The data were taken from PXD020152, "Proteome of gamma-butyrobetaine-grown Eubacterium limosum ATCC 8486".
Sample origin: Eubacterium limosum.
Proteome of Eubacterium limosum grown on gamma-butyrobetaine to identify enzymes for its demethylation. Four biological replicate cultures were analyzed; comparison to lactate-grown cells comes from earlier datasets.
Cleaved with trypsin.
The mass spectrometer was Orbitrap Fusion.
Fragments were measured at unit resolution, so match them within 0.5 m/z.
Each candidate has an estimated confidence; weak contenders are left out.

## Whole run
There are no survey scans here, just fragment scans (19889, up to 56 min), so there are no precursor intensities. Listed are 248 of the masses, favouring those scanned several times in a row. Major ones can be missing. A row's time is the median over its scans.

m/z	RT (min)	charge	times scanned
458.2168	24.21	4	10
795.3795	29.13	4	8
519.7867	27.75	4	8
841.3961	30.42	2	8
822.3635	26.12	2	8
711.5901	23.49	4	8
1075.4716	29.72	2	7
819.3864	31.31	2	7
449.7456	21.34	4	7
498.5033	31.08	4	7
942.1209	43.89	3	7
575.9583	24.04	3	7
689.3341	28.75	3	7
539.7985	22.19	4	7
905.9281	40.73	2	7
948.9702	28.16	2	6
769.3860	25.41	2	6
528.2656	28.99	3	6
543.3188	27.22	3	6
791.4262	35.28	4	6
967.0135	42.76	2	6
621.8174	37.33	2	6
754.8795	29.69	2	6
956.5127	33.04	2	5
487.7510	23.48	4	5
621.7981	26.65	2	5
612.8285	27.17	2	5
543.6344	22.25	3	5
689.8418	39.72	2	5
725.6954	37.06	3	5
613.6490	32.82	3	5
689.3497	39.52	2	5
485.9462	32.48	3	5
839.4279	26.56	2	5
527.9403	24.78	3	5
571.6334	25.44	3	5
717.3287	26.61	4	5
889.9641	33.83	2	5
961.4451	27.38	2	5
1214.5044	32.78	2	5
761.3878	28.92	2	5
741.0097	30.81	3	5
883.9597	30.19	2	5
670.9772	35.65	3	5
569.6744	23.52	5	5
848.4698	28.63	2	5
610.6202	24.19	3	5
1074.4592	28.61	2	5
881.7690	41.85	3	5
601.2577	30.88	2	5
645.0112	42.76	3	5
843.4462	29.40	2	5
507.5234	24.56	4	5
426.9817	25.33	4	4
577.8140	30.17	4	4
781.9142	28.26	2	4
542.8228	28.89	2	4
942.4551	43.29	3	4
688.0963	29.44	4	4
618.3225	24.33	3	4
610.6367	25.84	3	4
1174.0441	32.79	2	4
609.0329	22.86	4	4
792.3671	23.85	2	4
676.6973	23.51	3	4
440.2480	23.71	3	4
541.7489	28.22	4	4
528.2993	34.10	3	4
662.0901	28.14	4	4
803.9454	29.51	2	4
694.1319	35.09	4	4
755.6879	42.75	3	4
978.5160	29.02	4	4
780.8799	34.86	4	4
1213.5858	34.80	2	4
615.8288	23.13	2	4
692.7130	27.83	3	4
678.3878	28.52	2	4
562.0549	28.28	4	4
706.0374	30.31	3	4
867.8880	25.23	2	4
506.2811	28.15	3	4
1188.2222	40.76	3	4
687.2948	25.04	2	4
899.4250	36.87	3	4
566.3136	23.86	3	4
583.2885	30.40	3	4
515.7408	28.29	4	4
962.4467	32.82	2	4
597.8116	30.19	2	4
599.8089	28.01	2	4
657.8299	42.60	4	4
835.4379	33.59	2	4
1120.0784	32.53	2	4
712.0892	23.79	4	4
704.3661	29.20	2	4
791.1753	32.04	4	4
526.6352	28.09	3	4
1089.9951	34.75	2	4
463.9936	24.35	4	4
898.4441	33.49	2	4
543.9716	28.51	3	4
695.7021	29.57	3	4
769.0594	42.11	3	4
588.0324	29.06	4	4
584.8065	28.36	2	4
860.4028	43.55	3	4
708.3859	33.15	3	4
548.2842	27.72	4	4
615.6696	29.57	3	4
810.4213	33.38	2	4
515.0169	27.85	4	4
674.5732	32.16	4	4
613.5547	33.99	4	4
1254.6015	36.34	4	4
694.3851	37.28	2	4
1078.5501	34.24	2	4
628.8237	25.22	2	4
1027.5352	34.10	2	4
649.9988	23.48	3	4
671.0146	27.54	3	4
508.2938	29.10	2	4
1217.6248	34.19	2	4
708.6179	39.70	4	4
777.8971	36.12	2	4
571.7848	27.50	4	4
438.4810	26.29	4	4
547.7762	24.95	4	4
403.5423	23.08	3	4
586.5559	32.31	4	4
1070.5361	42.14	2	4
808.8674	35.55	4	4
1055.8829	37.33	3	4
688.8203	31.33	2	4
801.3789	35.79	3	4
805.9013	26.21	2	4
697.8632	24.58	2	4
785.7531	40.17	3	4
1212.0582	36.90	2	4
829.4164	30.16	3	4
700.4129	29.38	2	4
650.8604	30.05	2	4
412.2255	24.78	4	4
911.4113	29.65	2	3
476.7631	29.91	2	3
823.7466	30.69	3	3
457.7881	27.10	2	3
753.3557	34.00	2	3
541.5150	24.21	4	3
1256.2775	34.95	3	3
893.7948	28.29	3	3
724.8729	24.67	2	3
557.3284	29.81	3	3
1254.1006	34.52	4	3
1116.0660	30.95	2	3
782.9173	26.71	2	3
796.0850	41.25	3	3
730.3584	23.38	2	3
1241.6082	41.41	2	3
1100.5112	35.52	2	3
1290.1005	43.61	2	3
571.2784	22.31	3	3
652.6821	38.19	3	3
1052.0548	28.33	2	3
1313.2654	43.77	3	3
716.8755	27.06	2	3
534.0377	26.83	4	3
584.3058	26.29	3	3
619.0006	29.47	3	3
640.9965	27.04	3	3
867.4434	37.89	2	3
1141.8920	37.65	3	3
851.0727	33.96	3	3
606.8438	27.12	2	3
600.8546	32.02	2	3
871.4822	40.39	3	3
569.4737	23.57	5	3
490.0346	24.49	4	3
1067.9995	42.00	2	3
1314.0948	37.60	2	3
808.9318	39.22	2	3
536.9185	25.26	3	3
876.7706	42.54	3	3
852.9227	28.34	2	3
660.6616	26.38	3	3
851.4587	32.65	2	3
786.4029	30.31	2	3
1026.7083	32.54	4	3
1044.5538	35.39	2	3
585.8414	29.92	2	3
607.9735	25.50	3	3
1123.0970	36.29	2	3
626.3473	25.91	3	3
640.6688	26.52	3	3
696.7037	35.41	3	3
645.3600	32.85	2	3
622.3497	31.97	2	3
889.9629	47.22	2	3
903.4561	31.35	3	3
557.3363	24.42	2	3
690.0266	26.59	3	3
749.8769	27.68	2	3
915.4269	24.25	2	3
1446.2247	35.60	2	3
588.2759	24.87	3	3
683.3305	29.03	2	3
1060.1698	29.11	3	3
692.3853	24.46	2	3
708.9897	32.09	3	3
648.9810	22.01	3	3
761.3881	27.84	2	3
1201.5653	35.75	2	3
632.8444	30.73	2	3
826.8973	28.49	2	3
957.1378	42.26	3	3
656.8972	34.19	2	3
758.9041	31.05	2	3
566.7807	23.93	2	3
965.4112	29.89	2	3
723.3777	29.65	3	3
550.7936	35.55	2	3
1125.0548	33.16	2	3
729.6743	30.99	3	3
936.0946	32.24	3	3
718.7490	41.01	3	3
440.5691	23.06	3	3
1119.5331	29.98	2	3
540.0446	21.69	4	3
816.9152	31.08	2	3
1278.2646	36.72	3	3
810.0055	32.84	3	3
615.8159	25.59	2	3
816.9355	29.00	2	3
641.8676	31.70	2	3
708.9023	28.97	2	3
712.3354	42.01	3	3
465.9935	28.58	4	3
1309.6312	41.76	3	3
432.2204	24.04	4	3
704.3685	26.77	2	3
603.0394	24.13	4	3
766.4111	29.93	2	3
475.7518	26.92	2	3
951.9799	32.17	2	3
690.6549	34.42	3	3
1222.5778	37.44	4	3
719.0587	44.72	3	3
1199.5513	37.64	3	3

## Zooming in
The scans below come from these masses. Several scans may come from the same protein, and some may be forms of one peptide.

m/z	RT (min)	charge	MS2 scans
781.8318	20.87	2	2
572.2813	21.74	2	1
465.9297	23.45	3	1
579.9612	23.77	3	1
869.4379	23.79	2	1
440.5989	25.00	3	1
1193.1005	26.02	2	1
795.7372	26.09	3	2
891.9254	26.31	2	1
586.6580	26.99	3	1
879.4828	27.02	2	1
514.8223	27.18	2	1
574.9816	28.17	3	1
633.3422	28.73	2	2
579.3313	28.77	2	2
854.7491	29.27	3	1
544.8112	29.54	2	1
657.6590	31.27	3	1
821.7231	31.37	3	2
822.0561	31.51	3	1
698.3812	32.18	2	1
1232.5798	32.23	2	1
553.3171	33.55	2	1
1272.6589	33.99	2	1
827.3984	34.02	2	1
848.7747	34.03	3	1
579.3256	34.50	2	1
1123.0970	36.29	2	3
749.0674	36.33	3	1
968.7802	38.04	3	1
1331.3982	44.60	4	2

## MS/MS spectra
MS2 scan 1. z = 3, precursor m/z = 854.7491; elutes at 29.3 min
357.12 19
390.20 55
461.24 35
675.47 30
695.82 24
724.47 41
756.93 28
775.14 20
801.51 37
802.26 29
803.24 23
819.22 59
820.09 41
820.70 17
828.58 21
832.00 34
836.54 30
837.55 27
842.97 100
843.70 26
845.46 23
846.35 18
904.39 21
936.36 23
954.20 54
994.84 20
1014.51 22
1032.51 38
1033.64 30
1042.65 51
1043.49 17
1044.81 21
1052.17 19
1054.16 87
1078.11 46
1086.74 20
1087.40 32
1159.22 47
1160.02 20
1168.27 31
ID: NIEVSLDENTGN[Deamidated]GSVQTQTLASQR
Estimated probability: 0.85
Protein: G5 domain-containing protein (B2M23_18715, A0AAC9QXJ2)
Matched peaks: b3 = 357.12, y3 = 390.20, y4 = 461.24, y6 = 675.47, y13²⁺ = 695.82, y14²⁺ = 724.47, b15-H2O²⁺ = 756.93, y15²⁺ = 775.14, y16²⁺ = 832.00, y8 = 904.39, y18²⁺ = 954.20, b19²⁺ = 994.84, b9 = 1014.51, y9 = 1032.51, y9 13C = 1033.64, b20-H2O²⁺ = 1042.65, y20²⁺ = 1054.16, b21-H2O²⁺ = 1078.11, b21²⁺ = 1087.40, y22²⁺ = 1168.27

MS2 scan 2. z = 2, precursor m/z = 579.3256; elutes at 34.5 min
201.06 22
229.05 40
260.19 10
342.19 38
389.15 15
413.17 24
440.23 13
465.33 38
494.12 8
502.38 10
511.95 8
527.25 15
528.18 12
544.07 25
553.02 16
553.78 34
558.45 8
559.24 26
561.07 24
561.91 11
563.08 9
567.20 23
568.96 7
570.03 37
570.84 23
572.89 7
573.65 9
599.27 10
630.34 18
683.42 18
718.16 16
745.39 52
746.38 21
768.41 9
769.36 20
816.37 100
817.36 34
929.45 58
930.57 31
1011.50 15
ID: DLLADAGLELK
Estimated probability: 0.99
Protein: FAD/NAD(P)-binding oxidoreductase (B2M23_20655, A0AAC9QYG2)
Matched peaks: a2 = 201.06, b2 = 229.05, y2 = 260.19, b3 = 342.19, y3 = 389.15, b4 = 413.17, y9²⁺ = 465.33, y4 = 502.38, y5 = 559.24, precursor-H2O²⁺ = 570.03, b6 = 599.27, y6 = 630.34, y7 = 745.39, y7 13C = 746.38, b8 = 769.36, y8 = 816.37, y8 13C = 817.36, y9 = 929.45, y9 13C = 930.57, b10 = 1011.50

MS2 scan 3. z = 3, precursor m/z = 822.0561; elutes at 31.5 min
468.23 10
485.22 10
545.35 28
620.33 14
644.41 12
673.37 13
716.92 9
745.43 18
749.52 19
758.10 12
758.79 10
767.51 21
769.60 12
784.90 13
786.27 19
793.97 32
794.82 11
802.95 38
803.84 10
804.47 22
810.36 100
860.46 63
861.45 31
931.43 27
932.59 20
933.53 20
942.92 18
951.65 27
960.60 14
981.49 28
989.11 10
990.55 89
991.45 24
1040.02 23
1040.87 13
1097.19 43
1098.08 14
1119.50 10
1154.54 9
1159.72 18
ID: GTLNVDGN[Deamidated]GHTYDSTADTVGDLLK
Estimated probability: 0.80
Protein: G5 domain-containing protein (B2M23_18715, A0AAC9QXJ2), if the peptide is right
Matched peaks: b5-NH3 = 468.23, b5 = 485.22, y5 = 545.35, y6 = 644.41, b13²⁺ = 673.37, b14²⁺ = 716.92, y7 = 745.43, b15²⁺ = 767.51, y22³⁺ = 769.60, b16-H2O²⁺ = 793.97, b16²⁺ = 802.95, y8 = 860.46, y8 13C = 861.45, y9 = 931.43, y9 13C = 932.59, b19²⁺ = 960.60, b20²⁺ = 989.11, y19²⁺ = 990.55, y20²⁺ = 1040.02, y21²⁺ = 1097.19, y11 = 1119.50, b23²⁺ = 1159.72

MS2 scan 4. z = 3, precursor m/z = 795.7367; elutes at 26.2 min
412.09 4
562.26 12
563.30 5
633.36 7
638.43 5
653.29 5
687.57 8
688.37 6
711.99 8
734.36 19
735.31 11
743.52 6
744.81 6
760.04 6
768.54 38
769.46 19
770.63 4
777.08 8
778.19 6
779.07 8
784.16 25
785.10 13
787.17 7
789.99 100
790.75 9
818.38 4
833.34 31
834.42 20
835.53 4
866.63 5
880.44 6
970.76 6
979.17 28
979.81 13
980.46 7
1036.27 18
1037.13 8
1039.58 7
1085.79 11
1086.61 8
ID: QSVNPELEDGKQNIVTAGVN[Deamidated]GSK
Estimated probability: 0.85
Protein: G5 domain-containing protein (B2M23_18715, A0AAC9QXJ2)
Matched peaks: b4-NH3 = 412.09, y6 = 562.26, y6 13C = 563.30, y7 = 633.36, y14²⁺ = 687.57, y8 = 734.36, y8 13C = 735.31, y15²⁺ = 744.81, b14²⁺ = 777.08, precursor-H2O³⁺ = 789.99, y9 = 833.34, y9 13C = 834.42, b8-NH3 = 880.44, y19²⁺ = 979.17, y20²⁺ = 1036.27, y21²⁺ = 1085.79

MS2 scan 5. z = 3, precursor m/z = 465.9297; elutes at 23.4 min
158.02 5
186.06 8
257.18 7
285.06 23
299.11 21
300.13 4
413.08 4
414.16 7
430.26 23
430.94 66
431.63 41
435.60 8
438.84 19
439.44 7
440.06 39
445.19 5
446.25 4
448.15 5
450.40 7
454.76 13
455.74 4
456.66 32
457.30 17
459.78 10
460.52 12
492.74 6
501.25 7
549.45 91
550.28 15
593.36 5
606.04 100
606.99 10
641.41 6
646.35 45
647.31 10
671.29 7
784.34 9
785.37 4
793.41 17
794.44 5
ID: NAIINGDLKPGQR
Estimated probability: 0.99
Protein: GntR family transcriptional regulator (PTZ04_16960, A0ABT5UVG1)
Matched peaks: b2 = 186.06, y2-H2O or y8-H2O³⁺ = 285.06, b3 = 299.11, y8²⁺ = 435.60, y4 = 457.30, y9²⁺ = 492.74, y10²⁺ = 549.45, y11²⁺ = 606.04, y12²⁺ = 641.41, b8-H2O = 793.41, b8-H2O 13C = 794.44

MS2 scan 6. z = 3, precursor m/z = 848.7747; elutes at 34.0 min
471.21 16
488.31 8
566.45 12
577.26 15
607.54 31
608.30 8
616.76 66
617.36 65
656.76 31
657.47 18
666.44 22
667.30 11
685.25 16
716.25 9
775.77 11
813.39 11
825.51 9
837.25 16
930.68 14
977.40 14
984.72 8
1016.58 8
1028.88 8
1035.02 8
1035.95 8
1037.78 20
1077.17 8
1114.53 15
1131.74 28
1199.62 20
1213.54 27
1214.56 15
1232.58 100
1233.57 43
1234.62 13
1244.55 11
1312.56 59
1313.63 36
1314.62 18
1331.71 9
ID: DQNITLGASDVVVPSADTALTTEVK
Estimated probability: 0.90
Protein: G5 domain-containing protein (B2M23_18715, A0AAC9QXJ2)
Matched peaks: b4 = 471.21, y5 = 577.26, b12²⁺ = 607.54, y12²⁺ = 616.76, b13²⁺ = 656.76, y13²⁺ = 666.44, b6 = 685.25, y14²⁺ = 716.25, b8 = 813.39, y19²⁺ = 930.68, y9 = 977.40, b20²⁺ = 984.72, b21²⁺ = 1035.02, y21²⁺ = 1037.78, b11 = 1114.53, b24²⁺ = 1199.62, b12 = 1213.54, b12 13C = 1214.56, y12 = 1232.58, y12 13C = 1233.57, b13 = 1312.56, b13 13C = 1313.63, y13 = 1331.71

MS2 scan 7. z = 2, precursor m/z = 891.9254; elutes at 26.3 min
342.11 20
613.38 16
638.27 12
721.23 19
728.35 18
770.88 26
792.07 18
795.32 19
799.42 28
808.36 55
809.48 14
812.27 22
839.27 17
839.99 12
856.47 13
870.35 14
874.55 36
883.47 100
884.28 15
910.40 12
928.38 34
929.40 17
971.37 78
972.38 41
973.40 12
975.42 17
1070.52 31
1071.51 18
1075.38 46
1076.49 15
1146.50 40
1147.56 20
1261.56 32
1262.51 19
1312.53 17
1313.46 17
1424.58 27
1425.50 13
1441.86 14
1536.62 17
ID: LEVENQVYSSDVESGK
Estimated probability: 0.90
Protein: non-specific serine/threonine protein kinase (B2M23_10050, A0AAC9W348)
Matched peaks: b3 = 342.11, y7 = 721.23, y14²⁺ = 770.88, b7-NH3 = 795.32, y8 = 808.36, y8 13C = 809.48, b7 = 812.27, y9 = 971.37, y9 13C = 972.38, b8 = 975.42, y10 = 1070.52, y10 13C = 1071.51, y12 = 1312.53, y12 13C = 1313.46, y13-NH3 = 1424.58, y13-NH3 13C = 1425.50

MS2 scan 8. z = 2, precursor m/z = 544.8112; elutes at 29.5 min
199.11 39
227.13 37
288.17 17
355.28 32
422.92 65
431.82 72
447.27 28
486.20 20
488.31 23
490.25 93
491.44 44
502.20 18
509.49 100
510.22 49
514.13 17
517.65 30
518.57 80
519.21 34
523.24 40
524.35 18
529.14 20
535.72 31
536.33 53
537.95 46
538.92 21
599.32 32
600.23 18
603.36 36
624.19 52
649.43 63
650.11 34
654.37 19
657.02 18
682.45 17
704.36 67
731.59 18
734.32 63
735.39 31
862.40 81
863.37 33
ID: LIQMIN[Deamidated]SLR
Estimated probability: 0.95
Protein: GntR family transcriptional regulator (PTZ04_16960, A0ABT5UVG1)
Matched peaks: a2 = 199.11, b2 = 227.13, y2 = 288.17, b3 = 355.28, y7²⁺ = 431.82, b4 = 486.20, y8²⁺ = 488.31, y4 = 490.25, precursor-H2O²⁺ = 535.72, b5 = 599.32, y5 = 603.36, y6 = 734.32, y6 13C = 735.39, y7 = 862.40, y7 13C = 863.37

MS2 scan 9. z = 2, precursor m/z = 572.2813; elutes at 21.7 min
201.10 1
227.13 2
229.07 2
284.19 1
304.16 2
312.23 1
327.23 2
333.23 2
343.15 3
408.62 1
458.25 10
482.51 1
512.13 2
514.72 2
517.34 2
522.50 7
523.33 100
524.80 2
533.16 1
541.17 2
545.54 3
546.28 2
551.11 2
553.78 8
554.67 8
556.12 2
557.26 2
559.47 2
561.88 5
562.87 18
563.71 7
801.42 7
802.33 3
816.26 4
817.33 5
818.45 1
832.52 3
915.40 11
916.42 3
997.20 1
ID: VENPELEQ[Deamidated]GK
Estimated probability: 0.95
Protein: G5 domain-containing protein (B2M23_18715, A0AAC9QXJ2)
Matched peaks: b3 = 343.15, y8²⁺ = 458.25, precursor-H2O²⁺ = 562.87, y7 = 801.42, y7 13C = 802.33, y8 = 915.40, y8 13C = 916.42

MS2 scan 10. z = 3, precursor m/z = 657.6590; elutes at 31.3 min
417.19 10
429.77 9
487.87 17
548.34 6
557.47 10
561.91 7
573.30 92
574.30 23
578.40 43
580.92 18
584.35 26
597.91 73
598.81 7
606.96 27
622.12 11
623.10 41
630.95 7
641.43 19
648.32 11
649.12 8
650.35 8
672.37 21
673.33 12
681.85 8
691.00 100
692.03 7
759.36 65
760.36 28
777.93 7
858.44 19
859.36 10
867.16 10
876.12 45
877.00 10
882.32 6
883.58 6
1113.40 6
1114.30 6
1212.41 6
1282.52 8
ID: GYPVDTSEYTVSVPLDTK
Estimated probability: 0.90
Protein: G5 domain-containing protein (B2M23_18715, A0AAC9QXJ2)
Matched peaks: b4 = 417.19, y8²⁺ = 429.77, b10-H2O²⁺ = 548.34, b10²⁺ = 557.47, y10²⁺ = 561.91, y5 = 573.30, y5 13C = 574.30, b11-H2O²⁺ = 597.91, b11²⁺ = 606.96, b12-H2O²⁺ = 641.43, y6 = 672.37, y6 13C = 673.33, b13-H2O²⁺ = 691.00, y7 = 759.36, y7 13C = 760.36, y14²⁺ = 777.93, y8 = 858.44, y8 13C = 859.36, y16-H2O²⁺ = 867.16, y16²⁺ = 876.12, b10 = 1113.40, b11 = 1212.41

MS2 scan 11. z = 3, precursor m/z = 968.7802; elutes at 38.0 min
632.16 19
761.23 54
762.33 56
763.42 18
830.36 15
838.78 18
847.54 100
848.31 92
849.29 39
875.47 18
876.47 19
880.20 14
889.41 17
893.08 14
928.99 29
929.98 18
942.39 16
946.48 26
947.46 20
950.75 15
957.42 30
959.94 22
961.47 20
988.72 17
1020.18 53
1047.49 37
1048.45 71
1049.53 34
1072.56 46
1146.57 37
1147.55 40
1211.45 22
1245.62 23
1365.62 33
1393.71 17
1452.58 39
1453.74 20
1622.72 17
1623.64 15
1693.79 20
ID: VEAYGTMDEANSAIGLAYSLSEDNDIR
Estimated probability: 0.90
Protein: Corrinoid adenosyltransferase (B2M23_06185, A0AAC9QSY6)
Matched peaks: y5 = 632.16, y6 = 761.23, y7-H2O = 830.36, b17²⁺ = 847.54, b18²⁺ = 928.99, y8 = 961.47, y9 = 1048.45, y9 13C = 1049.53, b21²⁺ = 1072.56, y10 = 1211.45, b26²⁺ = 1365.62, y13 or b14 = 1452.58, b16 = 1622.72, b16 13C = 1623.64, b17 = 1693.79

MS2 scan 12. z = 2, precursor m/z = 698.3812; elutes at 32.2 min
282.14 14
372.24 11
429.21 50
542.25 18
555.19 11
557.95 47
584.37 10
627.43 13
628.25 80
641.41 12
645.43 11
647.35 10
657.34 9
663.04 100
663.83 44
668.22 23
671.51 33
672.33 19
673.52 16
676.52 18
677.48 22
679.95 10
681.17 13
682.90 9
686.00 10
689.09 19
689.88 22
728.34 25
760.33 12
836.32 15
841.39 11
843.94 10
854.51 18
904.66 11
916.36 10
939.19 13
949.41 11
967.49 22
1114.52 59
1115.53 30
ID: LDYYLSVIGPQK
Estimated probability: 0.99
Protein: Corrinoid adenosyltransferase (B2M23_06185, A0AAC9QSY6)
Matched peaks: y3 = 372.24, y4 = 429.21, y5 = 542.25, b4 = 555.19, y10²⁺ = 584.37, y6 = 641.41, b5 = 668.22, y7 = 728.34, b7-H2O = 836.32, y8 = 841.39, b7 = 854.51, b8-H2O = 949.41, b8 = 967.49

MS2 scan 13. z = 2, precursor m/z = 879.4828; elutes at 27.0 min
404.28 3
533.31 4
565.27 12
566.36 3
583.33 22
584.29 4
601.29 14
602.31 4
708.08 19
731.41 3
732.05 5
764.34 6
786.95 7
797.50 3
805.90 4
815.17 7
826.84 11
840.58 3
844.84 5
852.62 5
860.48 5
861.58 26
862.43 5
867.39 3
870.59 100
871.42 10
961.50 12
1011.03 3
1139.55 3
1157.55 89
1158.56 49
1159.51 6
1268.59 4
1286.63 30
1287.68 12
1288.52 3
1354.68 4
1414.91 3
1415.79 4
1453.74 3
ID: ETIKEPVTEVVEVGTK
Estimated probability: 0.99
Protein: G5 domain-containing protein (B2M23_18715, A0AAC9QXJ2)
Matched peaks: y4 = 404.28, y5 = 533.31, b5-H2O = 583.33, b5 = 601.29, b5 13C = 602.31, y13²⁺ = 708.08, y7 = 731.41, y14²⁺ = 764.34, b7 = 797.50, y15²⁺ = 815.17, y8 = 860.48, precursor-H2O²⁺ = 870.59, y9 = 961.50, y11-H2O = 1139.55, y11 = 1157.55, y11 13C = 1158.56, y12-H2O = 1268.59, y12 = 1286.63, y12 13C = 1287.68, b12 = 1354.68, b13 = 1453.74

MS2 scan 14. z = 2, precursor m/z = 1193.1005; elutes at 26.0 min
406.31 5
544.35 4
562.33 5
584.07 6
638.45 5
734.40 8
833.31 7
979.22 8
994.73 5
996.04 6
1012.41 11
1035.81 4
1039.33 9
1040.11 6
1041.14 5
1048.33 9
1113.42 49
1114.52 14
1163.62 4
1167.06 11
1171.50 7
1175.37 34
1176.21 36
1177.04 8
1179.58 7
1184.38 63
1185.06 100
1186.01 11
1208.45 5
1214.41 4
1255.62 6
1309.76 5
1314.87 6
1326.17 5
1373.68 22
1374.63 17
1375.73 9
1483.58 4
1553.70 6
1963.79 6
Same neutral mass as scan 4, at another charge and at about the same time. Shared peaks include scan 4's y6, y8, y9 and y19²⁺.
ID: QSVNPELEDGKQNIVTAGVN[Deamidated]GSK
Estimated probability: 0.80
Protein: G5 domain-containing protein (B2M23_18715, A0AAC9QXJ2), if the peptide is right
Matched peaks: y4 = 406.31, y6-H2O = 544.35, y6 = 562.33, b6-NH3 = 638.45, y8 = 734.40, y9 = 833.31, y19²⁺ = 979.22, b9 = 1012.41, b20-H2O²⁺ or b20-NH3²⁺ = 1039.33, b20²⁺ = 1048.33, y12-NH3 = 1171.50, b11-H2O = 1179.58, precursor-H2O²⁺ = 1184.38, precursor-NH3²⁺ = 1185.06, y14 = 1373.68, y14 13C = 1374.63

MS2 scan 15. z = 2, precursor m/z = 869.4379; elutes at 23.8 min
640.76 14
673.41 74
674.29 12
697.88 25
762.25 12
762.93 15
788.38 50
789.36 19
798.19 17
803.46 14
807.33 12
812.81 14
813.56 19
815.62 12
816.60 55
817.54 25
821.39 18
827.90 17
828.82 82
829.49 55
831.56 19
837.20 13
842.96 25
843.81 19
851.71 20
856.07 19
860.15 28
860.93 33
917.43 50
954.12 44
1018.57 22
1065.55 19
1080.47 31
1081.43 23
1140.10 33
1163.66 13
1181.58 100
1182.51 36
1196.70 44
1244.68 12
ID: ITENVTYEN[Deamidated]GKEIAR
Estimated probability: 0.98
Protein: G5 domain-containing protein (B2M23_18715, A0AAC9QXJ2)
Matched peaks: y11²⁺ = 640.76, y6 = 673.41, y6 13C = 674.29, y12²⁺ = 697.88, y7 = 788.38, y7 13C = 789.36, b7-H2O = 803.46, y14²⁺ = 812.81, b7 = 821.39, y8 = 917.43, b9 = 1065.55, y9 = 1080.47, y9 13C = 1081.43, y10 = 1181.58, y10 13C = 1182.51

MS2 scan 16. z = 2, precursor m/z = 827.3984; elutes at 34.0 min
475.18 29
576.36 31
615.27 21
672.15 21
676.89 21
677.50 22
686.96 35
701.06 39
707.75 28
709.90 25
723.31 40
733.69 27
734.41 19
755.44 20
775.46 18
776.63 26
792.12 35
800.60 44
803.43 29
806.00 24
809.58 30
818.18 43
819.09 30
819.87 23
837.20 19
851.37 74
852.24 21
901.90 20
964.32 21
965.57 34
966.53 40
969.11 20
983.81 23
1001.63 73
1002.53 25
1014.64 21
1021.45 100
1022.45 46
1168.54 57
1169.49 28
ID: EDGALFGIQFTNEGR
Estimated probability: 0.99
Protein: Corrinoid adenosyltransferase (B2M23_06185, A0AAC9QSY6)
Matched peaks: y4 = 475.18, y5 = 576.36, b6-H2O = 615.27, y12²⁺ = 676.89, y6 = 723.31, b8 = 803.43, precursor-H2O²⁺ = 818.18, y7 = 851.37, y7 13C = 852.24, y8 = 964.32, y9 = 1021.45, y9 13C = 1022.45, y10 = 1168.54, y10 13C = 1169.49

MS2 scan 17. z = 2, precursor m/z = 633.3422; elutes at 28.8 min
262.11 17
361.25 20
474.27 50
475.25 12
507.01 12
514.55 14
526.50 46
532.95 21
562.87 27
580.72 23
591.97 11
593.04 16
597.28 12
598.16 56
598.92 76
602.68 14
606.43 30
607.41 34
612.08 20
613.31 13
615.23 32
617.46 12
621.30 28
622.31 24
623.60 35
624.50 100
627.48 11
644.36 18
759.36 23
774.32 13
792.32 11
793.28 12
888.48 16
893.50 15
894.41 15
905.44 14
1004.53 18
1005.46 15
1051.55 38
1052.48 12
ID: LTYEDGILVSR
Estimated probability: 0.99
Protein: G5 domain-containing protein (B2M23_18715, A0AAC9QXJ2)
Matched peaks: y2 = 262.11, y3 = 361.25, y4 = 474.27, y4 13C = 475.25, y9²⁺ = 526.50, precursor-H2O²⁺ = 624.50, y6 = 644.36, y7 = 759.36, b7-H2O = 774.32, b7 = 792.32, y8 = 888.48, b8 = 905.44, b9 = 1004.53, y9 = 1051.55, y9 13C = 1052.48

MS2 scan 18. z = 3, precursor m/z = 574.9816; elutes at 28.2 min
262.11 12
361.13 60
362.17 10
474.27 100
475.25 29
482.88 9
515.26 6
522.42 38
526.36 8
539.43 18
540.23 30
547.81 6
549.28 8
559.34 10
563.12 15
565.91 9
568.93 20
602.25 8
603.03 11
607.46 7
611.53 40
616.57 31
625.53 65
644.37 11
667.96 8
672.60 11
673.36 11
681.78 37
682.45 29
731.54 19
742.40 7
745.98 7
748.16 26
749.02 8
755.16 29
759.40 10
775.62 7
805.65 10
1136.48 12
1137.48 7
Compared with scan 17, this peptide measures about 457.25 Da heavier. The peaks in common include that scan's y2, y3, y4, y6, y7 and y9²⁺.
ID: ITDKLTYEDGILVSR
Estimated probability: 0.99
Protein: G5 domain-containing protein (B2M23_18715, A0AAC9QXJ2)
Matched peaks: y2 = 262.11, y3 = 361.13, y3 13C = 362.17, y4 = 474.27, y4 13C = 475.25, b8²⁺ = 482.88, y9²⁺ = 526.36, b9²⁺ = 540.23, b11-H2O²⁺ = 616.57, b11²⁺ = 625.53, y6 = 644.37, b12²⁺ = 681.78, b13²⁺ = 731.54, y7-NH3 = 742.40, y13-H2O²⁺ = 745.98, y13²⁺ = 755.16, y7 = 759.40, y14²⁺ = 805.65, b10 = 1136.48, b10 13C = 1137.48

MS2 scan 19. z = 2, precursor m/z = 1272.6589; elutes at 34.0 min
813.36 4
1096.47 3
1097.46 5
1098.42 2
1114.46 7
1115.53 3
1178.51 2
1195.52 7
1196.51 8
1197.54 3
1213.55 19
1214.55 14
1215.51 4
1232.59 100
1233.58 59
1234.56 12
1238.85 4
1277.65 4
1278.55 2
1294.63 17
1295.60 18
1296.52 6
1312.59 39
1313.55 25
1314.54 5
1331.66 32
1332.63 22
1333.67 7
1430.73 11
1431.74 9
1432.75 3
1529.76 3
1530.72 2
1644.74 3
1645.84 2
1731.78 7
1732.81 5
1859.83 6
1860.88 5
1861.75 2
The same neutral mass as scan 6, in a different charge state and at about the same time. Recurring here: scan 6's b8, b11, b12, b13, y12 and y13.
ID: DQNITLGASDVVVPSADTALTTEVK
Estimated probability: 0.90
Protein: G5 domain-containing protein (B2M23_18715, A0AAC9QXJ2)
Matched peaks: b8 = 813.36, b11-H2O = 1096.47, b11-NH3 = 1097.46, b11-NH3 13C = 1098.42, b11 = 1114.46, b11 13C = 1115.53, b12-H2O = 1195.52, b12-NH3 = 1196.51, b12-NH3 13C = 1197.54, b12 = 1213.55, y12 = 1232.59, y12 13C = 1233.58, b13-H2O = 1294.63, b13-NH3 = 1295.60, b13-NH3 13C = 1296.52, b13 = 1312.59, b13 13C = 1313.55, y13 = 1331.66, y13 13C = 1332.63, y14 = 1430.73, y14 13C = 1431.74, y15 = 1529.76, y15 13C = 1530.72, y16 = 1644.74, y16 13C = 1645.84, y17 = 1731.78, y17 13C = 1732.81, y19 = 1859.83, y19 13C = 1860.88

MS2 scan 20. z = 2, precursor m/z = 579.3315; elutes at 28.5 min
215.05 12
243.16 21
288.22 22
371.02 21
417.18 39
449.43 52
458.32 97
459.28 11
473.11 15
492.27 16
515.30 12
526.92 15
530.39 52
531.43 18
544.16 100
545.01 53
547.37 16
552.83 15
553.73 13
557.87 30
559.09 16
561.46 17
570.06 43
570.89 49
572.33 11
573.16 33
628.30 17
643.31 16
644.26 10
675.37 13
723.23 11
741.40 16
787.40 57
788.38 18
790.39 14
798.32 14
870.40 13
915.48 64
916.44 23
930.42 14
ID: LEQGSLIEIR
Estimated probability: 0.99
Protein: LysR family transcriptional regulator (B2M23_02170, A0AAC9QRI7)
Matched peaks: a2 = 215.05, b2 = 243.16, y2 = 288.22, b3 = 371.02, y3 = 417.18, y8²⁺ = 458.32, b5 = 515.30, y4 = 530.39, y4 13C = 531.43, precursor-H2O²⁺ = 570.06, b6 = 628.30, y5 = 643.31, b7 = 741.40, y7 = 787.40, y7 13C = 788.38, b8 = 870.40, y8 = 915.48, y8 13C = 916.44

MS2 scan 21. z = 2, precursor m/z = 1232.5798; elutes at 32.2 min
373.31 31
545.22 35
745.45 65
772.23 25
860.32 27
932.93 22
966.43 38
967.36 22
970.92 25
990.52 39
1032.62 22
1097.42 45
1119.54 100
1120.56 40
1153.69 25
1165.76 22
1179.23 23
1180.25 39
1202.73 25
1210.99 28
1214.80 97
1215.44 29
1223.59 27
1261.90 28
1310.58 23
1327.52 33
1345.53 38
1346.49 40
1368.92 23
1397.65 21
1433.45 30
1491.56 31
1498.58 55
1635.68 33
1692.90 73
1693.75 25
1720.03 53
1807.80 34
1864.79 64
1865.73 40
ID: GTLNVDGN[Deamidated]GHTYDSTADTVGDLLK
Estimated probability: 0.98
Protein: G5 domain-containing protein (B2M23_18715, A0AAC9QXJ2)
Matched peaks: y3 = 373.31, y5 = 545.22, y7 = 745.45, b8 = 772.23, y8 = 860.32, y18²⁺ = 932.93, b10 = 966.43, b10 13C = 967.36, y19²⁺ = 990.52, y10 = 1032.62, y21²⁺ = 1097.42, y11 = 1119.54, y11 13C = 1120.56, y22²⁺ = 1153.69, precursor-H2O²⁺ = 1223.59, b13-H2O = 1327.52, b13 = 1345.53, y13 = 1397.65, y14 = 1498.58, y15 = 1635.68, y16 = 1692.90, y16 13C = 1693.75, y17 = 1807.80, y18 = 1864.79, y18 13C = 1865.73

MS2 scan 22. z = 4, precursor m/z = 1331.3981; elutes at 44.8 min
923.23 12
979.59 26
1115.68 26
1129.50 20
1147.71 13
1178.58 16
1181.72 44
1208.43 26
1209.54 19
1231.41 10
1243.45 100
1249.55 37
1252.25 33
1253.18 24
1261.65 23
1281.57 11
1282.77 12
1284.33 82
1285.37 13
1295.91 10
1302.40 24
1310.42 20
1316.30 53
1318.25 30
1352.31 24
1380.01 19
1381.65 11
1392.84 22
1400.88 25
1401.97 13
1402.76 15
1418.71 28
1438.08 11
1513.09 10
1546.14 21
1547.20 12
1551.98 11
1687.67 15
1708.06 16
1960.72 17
ID: unidentified

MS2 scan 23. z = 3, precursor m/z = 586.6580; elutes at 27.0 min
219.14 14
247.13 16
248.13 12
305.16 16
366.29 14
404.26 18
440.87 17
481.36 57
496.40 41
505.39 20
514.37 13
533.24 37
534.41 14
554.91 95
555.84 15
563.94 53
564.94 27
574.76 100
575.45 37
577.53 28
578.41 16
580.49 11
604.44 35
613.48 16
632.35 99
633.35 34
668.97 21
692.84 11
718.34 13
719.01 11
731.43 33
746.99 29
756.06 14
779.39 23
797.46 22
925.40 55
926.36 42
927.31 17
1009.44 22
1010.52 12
The same neutral mass as scan 13, in a different charge state and at about the same time. Recurring here: that scan's b7, y4, y5 and y7.
ID: ETIKEPVTEVVEVGTK
Estimated probability: 0.90
Protein: G5 domain-containing protein (B2M23_18715, A0AAC9QXJ2)
Matched peaks: y2 = 248.13, y3 = 305.16, y7²⁺ = 366.29, y4 = 404.26, b8-H2O²⁺ = 440.87, y9²⁺ = 481.36, b9-H2O²⁺ = 505.39, b9²⁺ = 514.37, y5 = 533.24, y5 13C = 534.41, b10-H2O²⁺ = 554.91, b10²⁺ = 563.94, b11-H2O²⁺ = 604.44, b11²⁺ = 613.48, y6 = 632.35, y6 13C = 633.35, b12-H2O²⁺ = 668.97, b13-H2O²⁺ = 718.34, y7 = 731.43, b14-H2O²⁺ = 746.99, b14²⁺ = 756.06, b7-H2O = 779.39, b7 = 797.46

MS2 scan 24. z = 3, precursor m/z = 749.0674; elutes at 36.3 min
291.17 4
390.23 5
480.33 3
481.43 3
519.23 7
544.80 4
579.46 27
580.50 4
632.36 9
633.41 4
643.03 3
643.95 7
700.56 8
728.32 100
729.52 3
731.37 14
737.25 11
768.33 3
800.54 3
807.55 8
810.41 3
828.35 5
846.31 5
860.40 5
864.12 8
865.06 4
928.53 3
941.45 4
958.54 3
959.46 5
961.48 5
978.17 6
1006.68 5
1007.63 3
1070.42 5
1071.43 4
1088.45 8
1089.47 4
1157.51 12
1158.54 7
ID: ETVSTQTVLEPVTEVIEVGSK
Estimated probability: 0.99
Protein: G5 domain-containing protein (B2M23_18715, A0AAC9QXJ2)
Matched peaks: y3 = 291.17, y4 = 390.23, y5 = 519.23, b10²⁺ = 544.80, y11²⁺ = 579.46, y6 = 632.36, y6 13C = 633.41, b12²⁺ = 643.03, y12²⁺ = 643.95, y13²⁺ = 700.56, y7 = 731.37, y15²⁺ = 800.54, b15²⁺ = 807.55, b8-H2O = 828.35, b8 = 846.31, y8 = 860.40, b16²⁺ = 864.12, b17²⁺ = 928.53, b9-H2O = 941.45, y18²⁺ = 958.54, b9 = 959.46, y9 = 961.48, b18²⁺ = 978.17, b19²⁺ = 1006.68, b10 = 1088.45, b10 13C = 1089.47, y11 = 1157.51, y11 13C = 1158.54

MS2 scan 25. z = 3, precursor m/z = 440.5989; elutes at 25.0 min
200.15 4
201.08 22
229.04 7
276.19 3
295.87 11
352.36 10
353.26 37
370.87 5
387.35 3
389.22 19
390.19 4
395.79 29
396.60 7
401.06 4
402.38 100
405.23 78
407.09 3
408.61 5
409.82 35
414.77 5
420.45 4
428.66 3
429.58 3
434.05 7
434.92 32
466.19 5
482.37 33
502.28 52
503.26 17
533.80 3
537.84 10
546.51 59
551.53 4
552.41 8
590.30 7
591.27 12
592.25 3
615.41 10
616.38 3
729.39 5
ID: DIKPHNILLTR
Estimated probability: 0.99
Protein: non-specific serine/threonine protein kinase (B2M23_10050, A0AAC9W348)
Matched peaks: a2 = 201.08, b2 = 229.04, y2 = 276.19, b6²⁺ = 353.26, y3 = 389.22, y3 13C = 390.19, y10³⁺ = 402.38, b7²⁺ = 409.82, precursor-H2O³⁺ = 434.92, b8²⁺ = 466.19, y8²⁺ = 482.37, y4 = 502.28, y4 13C = 503.26, y9²⁺ = 546.51, b5 = 591.27, b5 13C = 592.25, y5 = 615.41, y5 13C = 616.38, y6 = 729.39

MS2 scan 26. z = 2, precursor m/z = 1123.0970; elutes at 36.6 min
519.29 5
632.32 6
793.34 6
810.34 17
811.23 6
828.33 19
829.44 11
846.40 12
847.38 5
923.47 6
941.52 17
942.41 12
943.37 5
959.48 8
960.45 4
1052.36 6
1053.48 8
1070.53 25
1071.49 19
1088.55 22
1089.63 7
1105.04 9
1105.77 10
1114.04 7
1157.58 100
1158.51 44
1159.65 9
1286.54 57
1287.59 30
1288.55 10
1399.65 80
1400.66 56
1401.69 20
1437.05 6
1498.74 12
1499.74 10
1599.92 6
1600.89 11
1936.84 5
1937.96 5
The same neutral mass as scan 24, at another charge and at about the same time. Recurring here: scan 24's b8, b9, b10, y5, y6 and y11.
ID: ETVSTQTVLEPVTEVIEVGSK
Estimated probability: 0.90
Protein: G5 domain-containing protein (B2M23_18715, A0AAC9QXJ2)
Matched peaks: y5 = 519.29, y6 = 632.32, b8-H2O = 828.33, b8 = 846.40, b8 13C = 847.38, b9-H2O = 941.52, b9 = 959.48, b9 13C = 960.45, b10-H2O = 1070.53, b10 = 1088.55, b10 13C = 1089.63, precursor-H2O²⁺ = 1114.04, y11 = 1157.58, y11 13C = 1158.51, y12 = 1286.54, y12 13C = 1287.59, y13 = 1399.65, y13 13C = 1400.66, y14 = 1498.74, y14 13C = 1499.74, y15 = 1599.92, b18-H2O = 1936.84

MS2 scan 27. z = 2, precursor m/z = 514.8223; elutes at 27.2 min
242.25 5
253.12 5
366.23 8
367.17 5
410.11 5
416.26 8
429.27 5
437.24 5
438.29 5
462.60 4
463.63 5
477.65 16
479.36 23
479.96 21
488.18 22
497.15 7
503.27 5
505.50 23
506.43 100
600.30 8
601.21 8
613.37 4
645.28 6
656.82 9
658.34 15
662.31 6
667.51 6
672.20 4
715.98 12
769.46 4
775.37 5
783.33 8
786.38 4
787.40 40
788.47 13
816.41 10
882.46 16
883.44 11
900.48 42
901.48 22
ID: KLELEGLVK
Estimated probability: 0.99
Protein: GntR family transcriptional regulator (PTZ04_16960, A0ABT5UVG1)
Matched peaks: b2 = 242.25, y4 = 416.26, b5 = 613.37, y6 = 658.34, y7-H2O = 769.46, b7 = 783.33, y7 = 787.40, y7 13C = 788.47, b8 = 882.46, y8 = 900.48, y8 13C = 901.48

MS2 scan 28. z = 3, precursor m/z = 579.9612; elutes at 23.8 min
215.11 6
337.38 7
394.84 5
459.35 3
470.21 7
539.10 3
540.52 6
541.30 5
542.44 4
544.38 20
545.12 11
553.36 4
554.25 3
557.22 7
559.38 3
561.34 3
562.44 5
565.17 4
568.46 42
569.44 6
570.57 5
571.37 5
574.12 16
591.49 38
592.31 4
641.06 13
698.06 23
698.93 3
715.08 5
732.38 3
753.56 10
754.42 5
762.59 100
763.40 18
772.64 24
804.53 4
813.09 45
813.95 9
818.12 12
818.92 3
Same neutral mass as scan 15, at another charge and at about the same time. Recurring here: that scan's y11²⁺, y12²⁺ and y14²⁺.
ID: ITENVTYEN[Deamidated]GKEIAR
Estimated probability: 0.90
Protein: G5 domain-containing protein (B2M23_18715, A0AAC9QXJ2)
Matched peaks: b2 = 215.11, y8²⁺ = 459.35, y4-H2O = 470.21, b5 = 557.22, precursor-H2O³⁺ = 574.12, y10²⁺ = 591.49, y11²⁺ = 641.06, y12²⁺ = 698.06, y13-H2O²⁺ = 753.56, y13²⁺ = 762.59, y14²⁺ = 813.09

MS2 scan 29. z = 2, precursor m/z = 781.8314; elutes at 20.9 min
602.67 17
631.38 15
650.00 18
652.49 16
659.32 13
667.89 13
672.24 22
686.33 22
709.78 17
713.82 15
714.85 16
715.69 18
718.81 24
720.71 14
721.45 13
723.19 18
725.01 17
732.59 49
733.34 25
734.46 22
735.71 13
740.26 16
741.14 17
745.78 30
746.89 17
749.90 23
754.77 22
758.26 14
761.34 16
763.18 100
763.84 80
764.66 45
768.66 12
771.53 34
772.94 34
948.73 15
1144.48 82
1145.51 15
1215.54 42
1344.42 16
ID: M[Oxidation]AEAPSEEAPEEEK
Estimated probability: 0.90
Protein: Corrinoid adenosyltransferase (B2M23_06185, A0AAC9QSY6)
Matched peaks: y5 = 631.38, precursor-H2O²⁺ = 772.94, y10 = 1144.48, y10 13C = 1145.51, y11 = 1215.54, y12 = 1344.42

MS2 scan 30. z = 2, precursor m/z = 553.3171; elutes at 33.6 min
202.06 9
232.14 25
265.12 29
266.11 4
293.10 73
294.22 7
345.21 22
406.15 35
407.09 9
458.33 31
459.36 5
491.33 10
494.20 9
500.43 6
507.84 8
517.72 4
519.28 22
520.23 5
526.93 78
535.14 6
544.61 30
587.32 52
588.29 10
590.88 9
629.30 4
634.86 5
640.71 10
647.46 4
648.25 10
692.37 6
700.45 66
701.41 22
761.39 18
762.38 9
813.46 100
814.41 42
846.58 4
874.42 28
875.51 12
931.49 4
ID: YEIIELIGR
Estimated probability: 0.99
Protein: non-specific serine/threonine protein kinase (B2M23_10050, A0AAC9W348)
Matched peaks: y2 = 232.14, a2 = 265.12, b2 = 293.10, y3 = 345.21, b3 = 406.15, b3 13C = 407.09, y4 = 458.33, y4 13C = 459.36, b4 = 519.28, b4 13C = 520.23, precursor-H2O²⁺ = 544.61, y5 = 587.32, y5 13C = 588.29, b5 = 648.25, y6 = 700.45, y6 13C = 701.41, b6 = 761.39, b6 13C = 762.38, y7 = 813.46, y7 13C = 814.41, a7 = 846.58, b7 = 874.42, b7 13C = 875.51, b8 = 931.49

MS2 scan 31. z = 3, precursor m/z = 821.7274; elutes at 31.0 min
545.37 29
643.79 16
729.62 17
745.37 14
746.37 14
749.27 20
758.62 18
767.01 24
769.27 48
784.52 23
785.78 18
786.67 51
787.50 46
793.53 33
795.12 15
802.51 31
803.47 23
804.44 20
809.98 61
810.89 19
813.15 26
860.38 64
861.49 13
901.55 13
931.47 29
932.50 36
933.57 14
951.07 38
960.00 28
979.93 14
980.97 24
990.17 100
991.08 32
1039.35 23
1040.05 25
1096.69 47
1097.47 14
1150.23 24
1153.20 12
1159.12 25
Relative to scan 21, this peptide measures about 0.98 Da lighter. The peaks in common include that scan's y5, y7, y8, y18²⁺, y19²⁺ and y22²⁺.
ID: GTLNVDGNGHTYDSTADTVGDLLK
Estimated probability: 0.90
Protein: G5 domain-containing protein (B2M23_18715, A0AAC9QXJ2)
Matched peaks: y5 = 545.37, y7 = 745.37, b15²⁺ = 767.01, y22³⁺ = 769.27, b16-H2O²⁺ = 793.53, b16²⁺ = 802.51, y8 = 860.38, y8 13C = 861.49, b18-H2O²⁺ = 901.55, y9 = 931.47, y18²⁺ = 932.50, b19-H2O²⁺ = 951.07, b19²⁺ = 960.00, y19²⁺ = 990.17, y20²⁺ = 1039.35, y21²⁺ = 1096.69, b23-H2O²⁺ = 1150.23, y22²⁺ = 1153.20, b23²⁺ = 1159.12

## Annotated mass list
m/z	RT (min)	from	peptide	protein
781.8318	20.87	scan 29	M[Oxidation]AEAPSEEAPEEEK	Corrinoid adenosyltransferase (A0AAC9QSY6)
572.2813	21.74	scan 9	VENPELEQ[Deamidated]GK	G5 domain-containing protein (A0AAC9QXJ2)
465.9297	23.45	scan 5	NAIINGDLKPGQR	GntR family transcriptional regulator (A0ABT5UVG1)
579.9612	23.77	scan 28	ITENVTYEN[Deamidated]GKEIAR	G5 domain-containing protein (A0AAC9QXJ2)
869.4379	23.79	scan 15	ITENVTYEN[Deamidated]GKEIAR	G5 domain-containing protein (A0AAC9QXJ2)
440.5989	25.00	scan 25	DIKPHNILLTR	non-specific serine/threonine protein kinase (A0AAC9W348)
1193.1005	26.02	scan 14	QSVNPELEDGKQNIVTAGVN[Deamidated]GSK (uncertain)	G5 domain-containing protein (A0AAC9QXJ2), if the peptide is right
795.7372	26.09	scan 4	QSVNPELEDGKQNIVTAGVN[Deamidated]GSK	G5 domain-containing protein (A0AAC9QXJ2)
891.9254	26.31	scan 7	LEVENQVYSSDVESGK	non-specific serine/threonine protein kinase (A0AAC9W348)
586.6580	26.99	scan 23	ETIKEPVTEVVEVGTK	G5 domain-containing protein (A0AAC9QXJ2)
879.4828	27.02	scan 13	ETIKEPVTEVVEVGTK	G5 domain-containing protein (A0AAC9QXJ2)
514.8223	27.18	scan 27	KLELEGLVK	GntR family transcriptional regulator (A0ABT5UVG1)
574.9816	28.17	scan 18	ITDKLTYEDGILVSR	G5 domain-containing protein (A0AAC9QXJ2)
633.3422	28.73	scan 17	LTYEDGILVSR	G5 domain-containing protein (A0AAC9QXJ2)
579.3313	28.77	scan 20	LEQGSLIEIR	LysR family transcriptional regulator (A0AAC9QRI7)
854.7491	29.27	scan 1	NIEVSLDENTGN[Deamidated]GSVQTQTLASQR	G5 domain-containing protein (A0AAC9QXJ2)
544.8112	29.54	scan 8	LIQMIN[Deamidated]SLR	GntR family transcriptional regulator (A0ABT5UVG1)
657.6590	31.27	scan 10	GYPVDTSEYTVSVPLDTK	G5 domain-containing protein (A0AAC9QXJ2)
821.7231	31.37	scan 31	GTLNVDGNGHTYDSTADTVGDLLK	G5 domain-containing protein (A0AAC9QXJ2)
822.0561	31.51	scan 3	GTLNVDGN[Deamidated]GHTYDSTADTVGDLLK (uncertain)	G5 domain-containing protein (A0AAC9QXJ2), if the peptide is right
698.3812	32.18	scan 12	LDYYLSVIGPQK	Corrinoid adenosyltransferase (A0AAC9QSY6)
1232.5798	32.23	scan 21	GTLNVDGN[Deamidated]GHTYDSTADTVGDLLK	G5 domain-containing protein (A0AAC9QXJ2)
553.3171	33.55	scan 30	YEIIELIGR	non-specific serine/threonine protein kinase (A0AAC9W348)
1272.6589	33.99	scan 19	DQNITLGASDVVVPSADTALTTEVK	G5 domain-containing protein (A0AAC9QXJ2)
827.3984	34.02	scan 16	EDGALFGIQFTNEGR	Corrinoid adenosyltransferase (A0AAC9QSY6)
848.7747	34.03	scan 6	DQNITLGASDVVVPSADTALTTEVK	G5 domain-containing protein (A0AAC9QXJ2)
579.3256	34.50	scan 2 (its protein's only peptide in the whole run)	DLLADAGLELK	FAD/NAD(P)-binding oxidoreductase (A0AAC9QYG2) (rests on one peptide)
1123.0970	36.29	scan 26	ETVSTQTVLEPVTEVIEVGSK	G5 domain-containing protein (A0AAC9QXJ2)
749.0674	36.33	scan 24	ETVSTQTVLEPVTEVIEVGSK	G5 domain-containing protein (A0AAC9QXJ2)
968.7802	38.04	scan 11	VEAYGTMDEANSAIGLAYSLSEDNDIR	Corrinoid adenosyltransferase (A0AAC9QSY6)
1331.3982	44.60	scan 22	unassigned	-

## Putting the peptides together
- Scans 1, 4, 6, 9, 10, 13, 15, 17, 18, 19, 21, 23, 24, 26, 28 and 31: 11 peptides of G5 domain-containing protein (B2M23_18715, A0AAC9QXJ2). These scans cover residues 36-59, 71-88, 103-151, 175-197, 199-234, 255-264, 278-292 and 298-313 of its 465 residues. Scans 3 and 14 may belong here too.
- Scans 5, 8 and 27: 3 peptides of GntR family transcriptional regulator (PTZ04_16960, A0ABT5UVG1). These scans cover residues 30-42, 65-73 and 159-167 of its 226 residues.
- Scans 7, 25 and 30: 3 peptides of non-specific serine/threonine protein kinase (B2M23_10050, A0AAC9W348). These scans cover residues 10-18, 133-143 and 382-397 of its 586 residues.
- Scans 11, 12, 16 and 29: 4 peptides of Corrinoid adenosyltransferase (B2M23_06185, A0AAC9QSY6). These scans cover residues 29-55, 98-109, 188-201 and 280-294 of its 335 residues.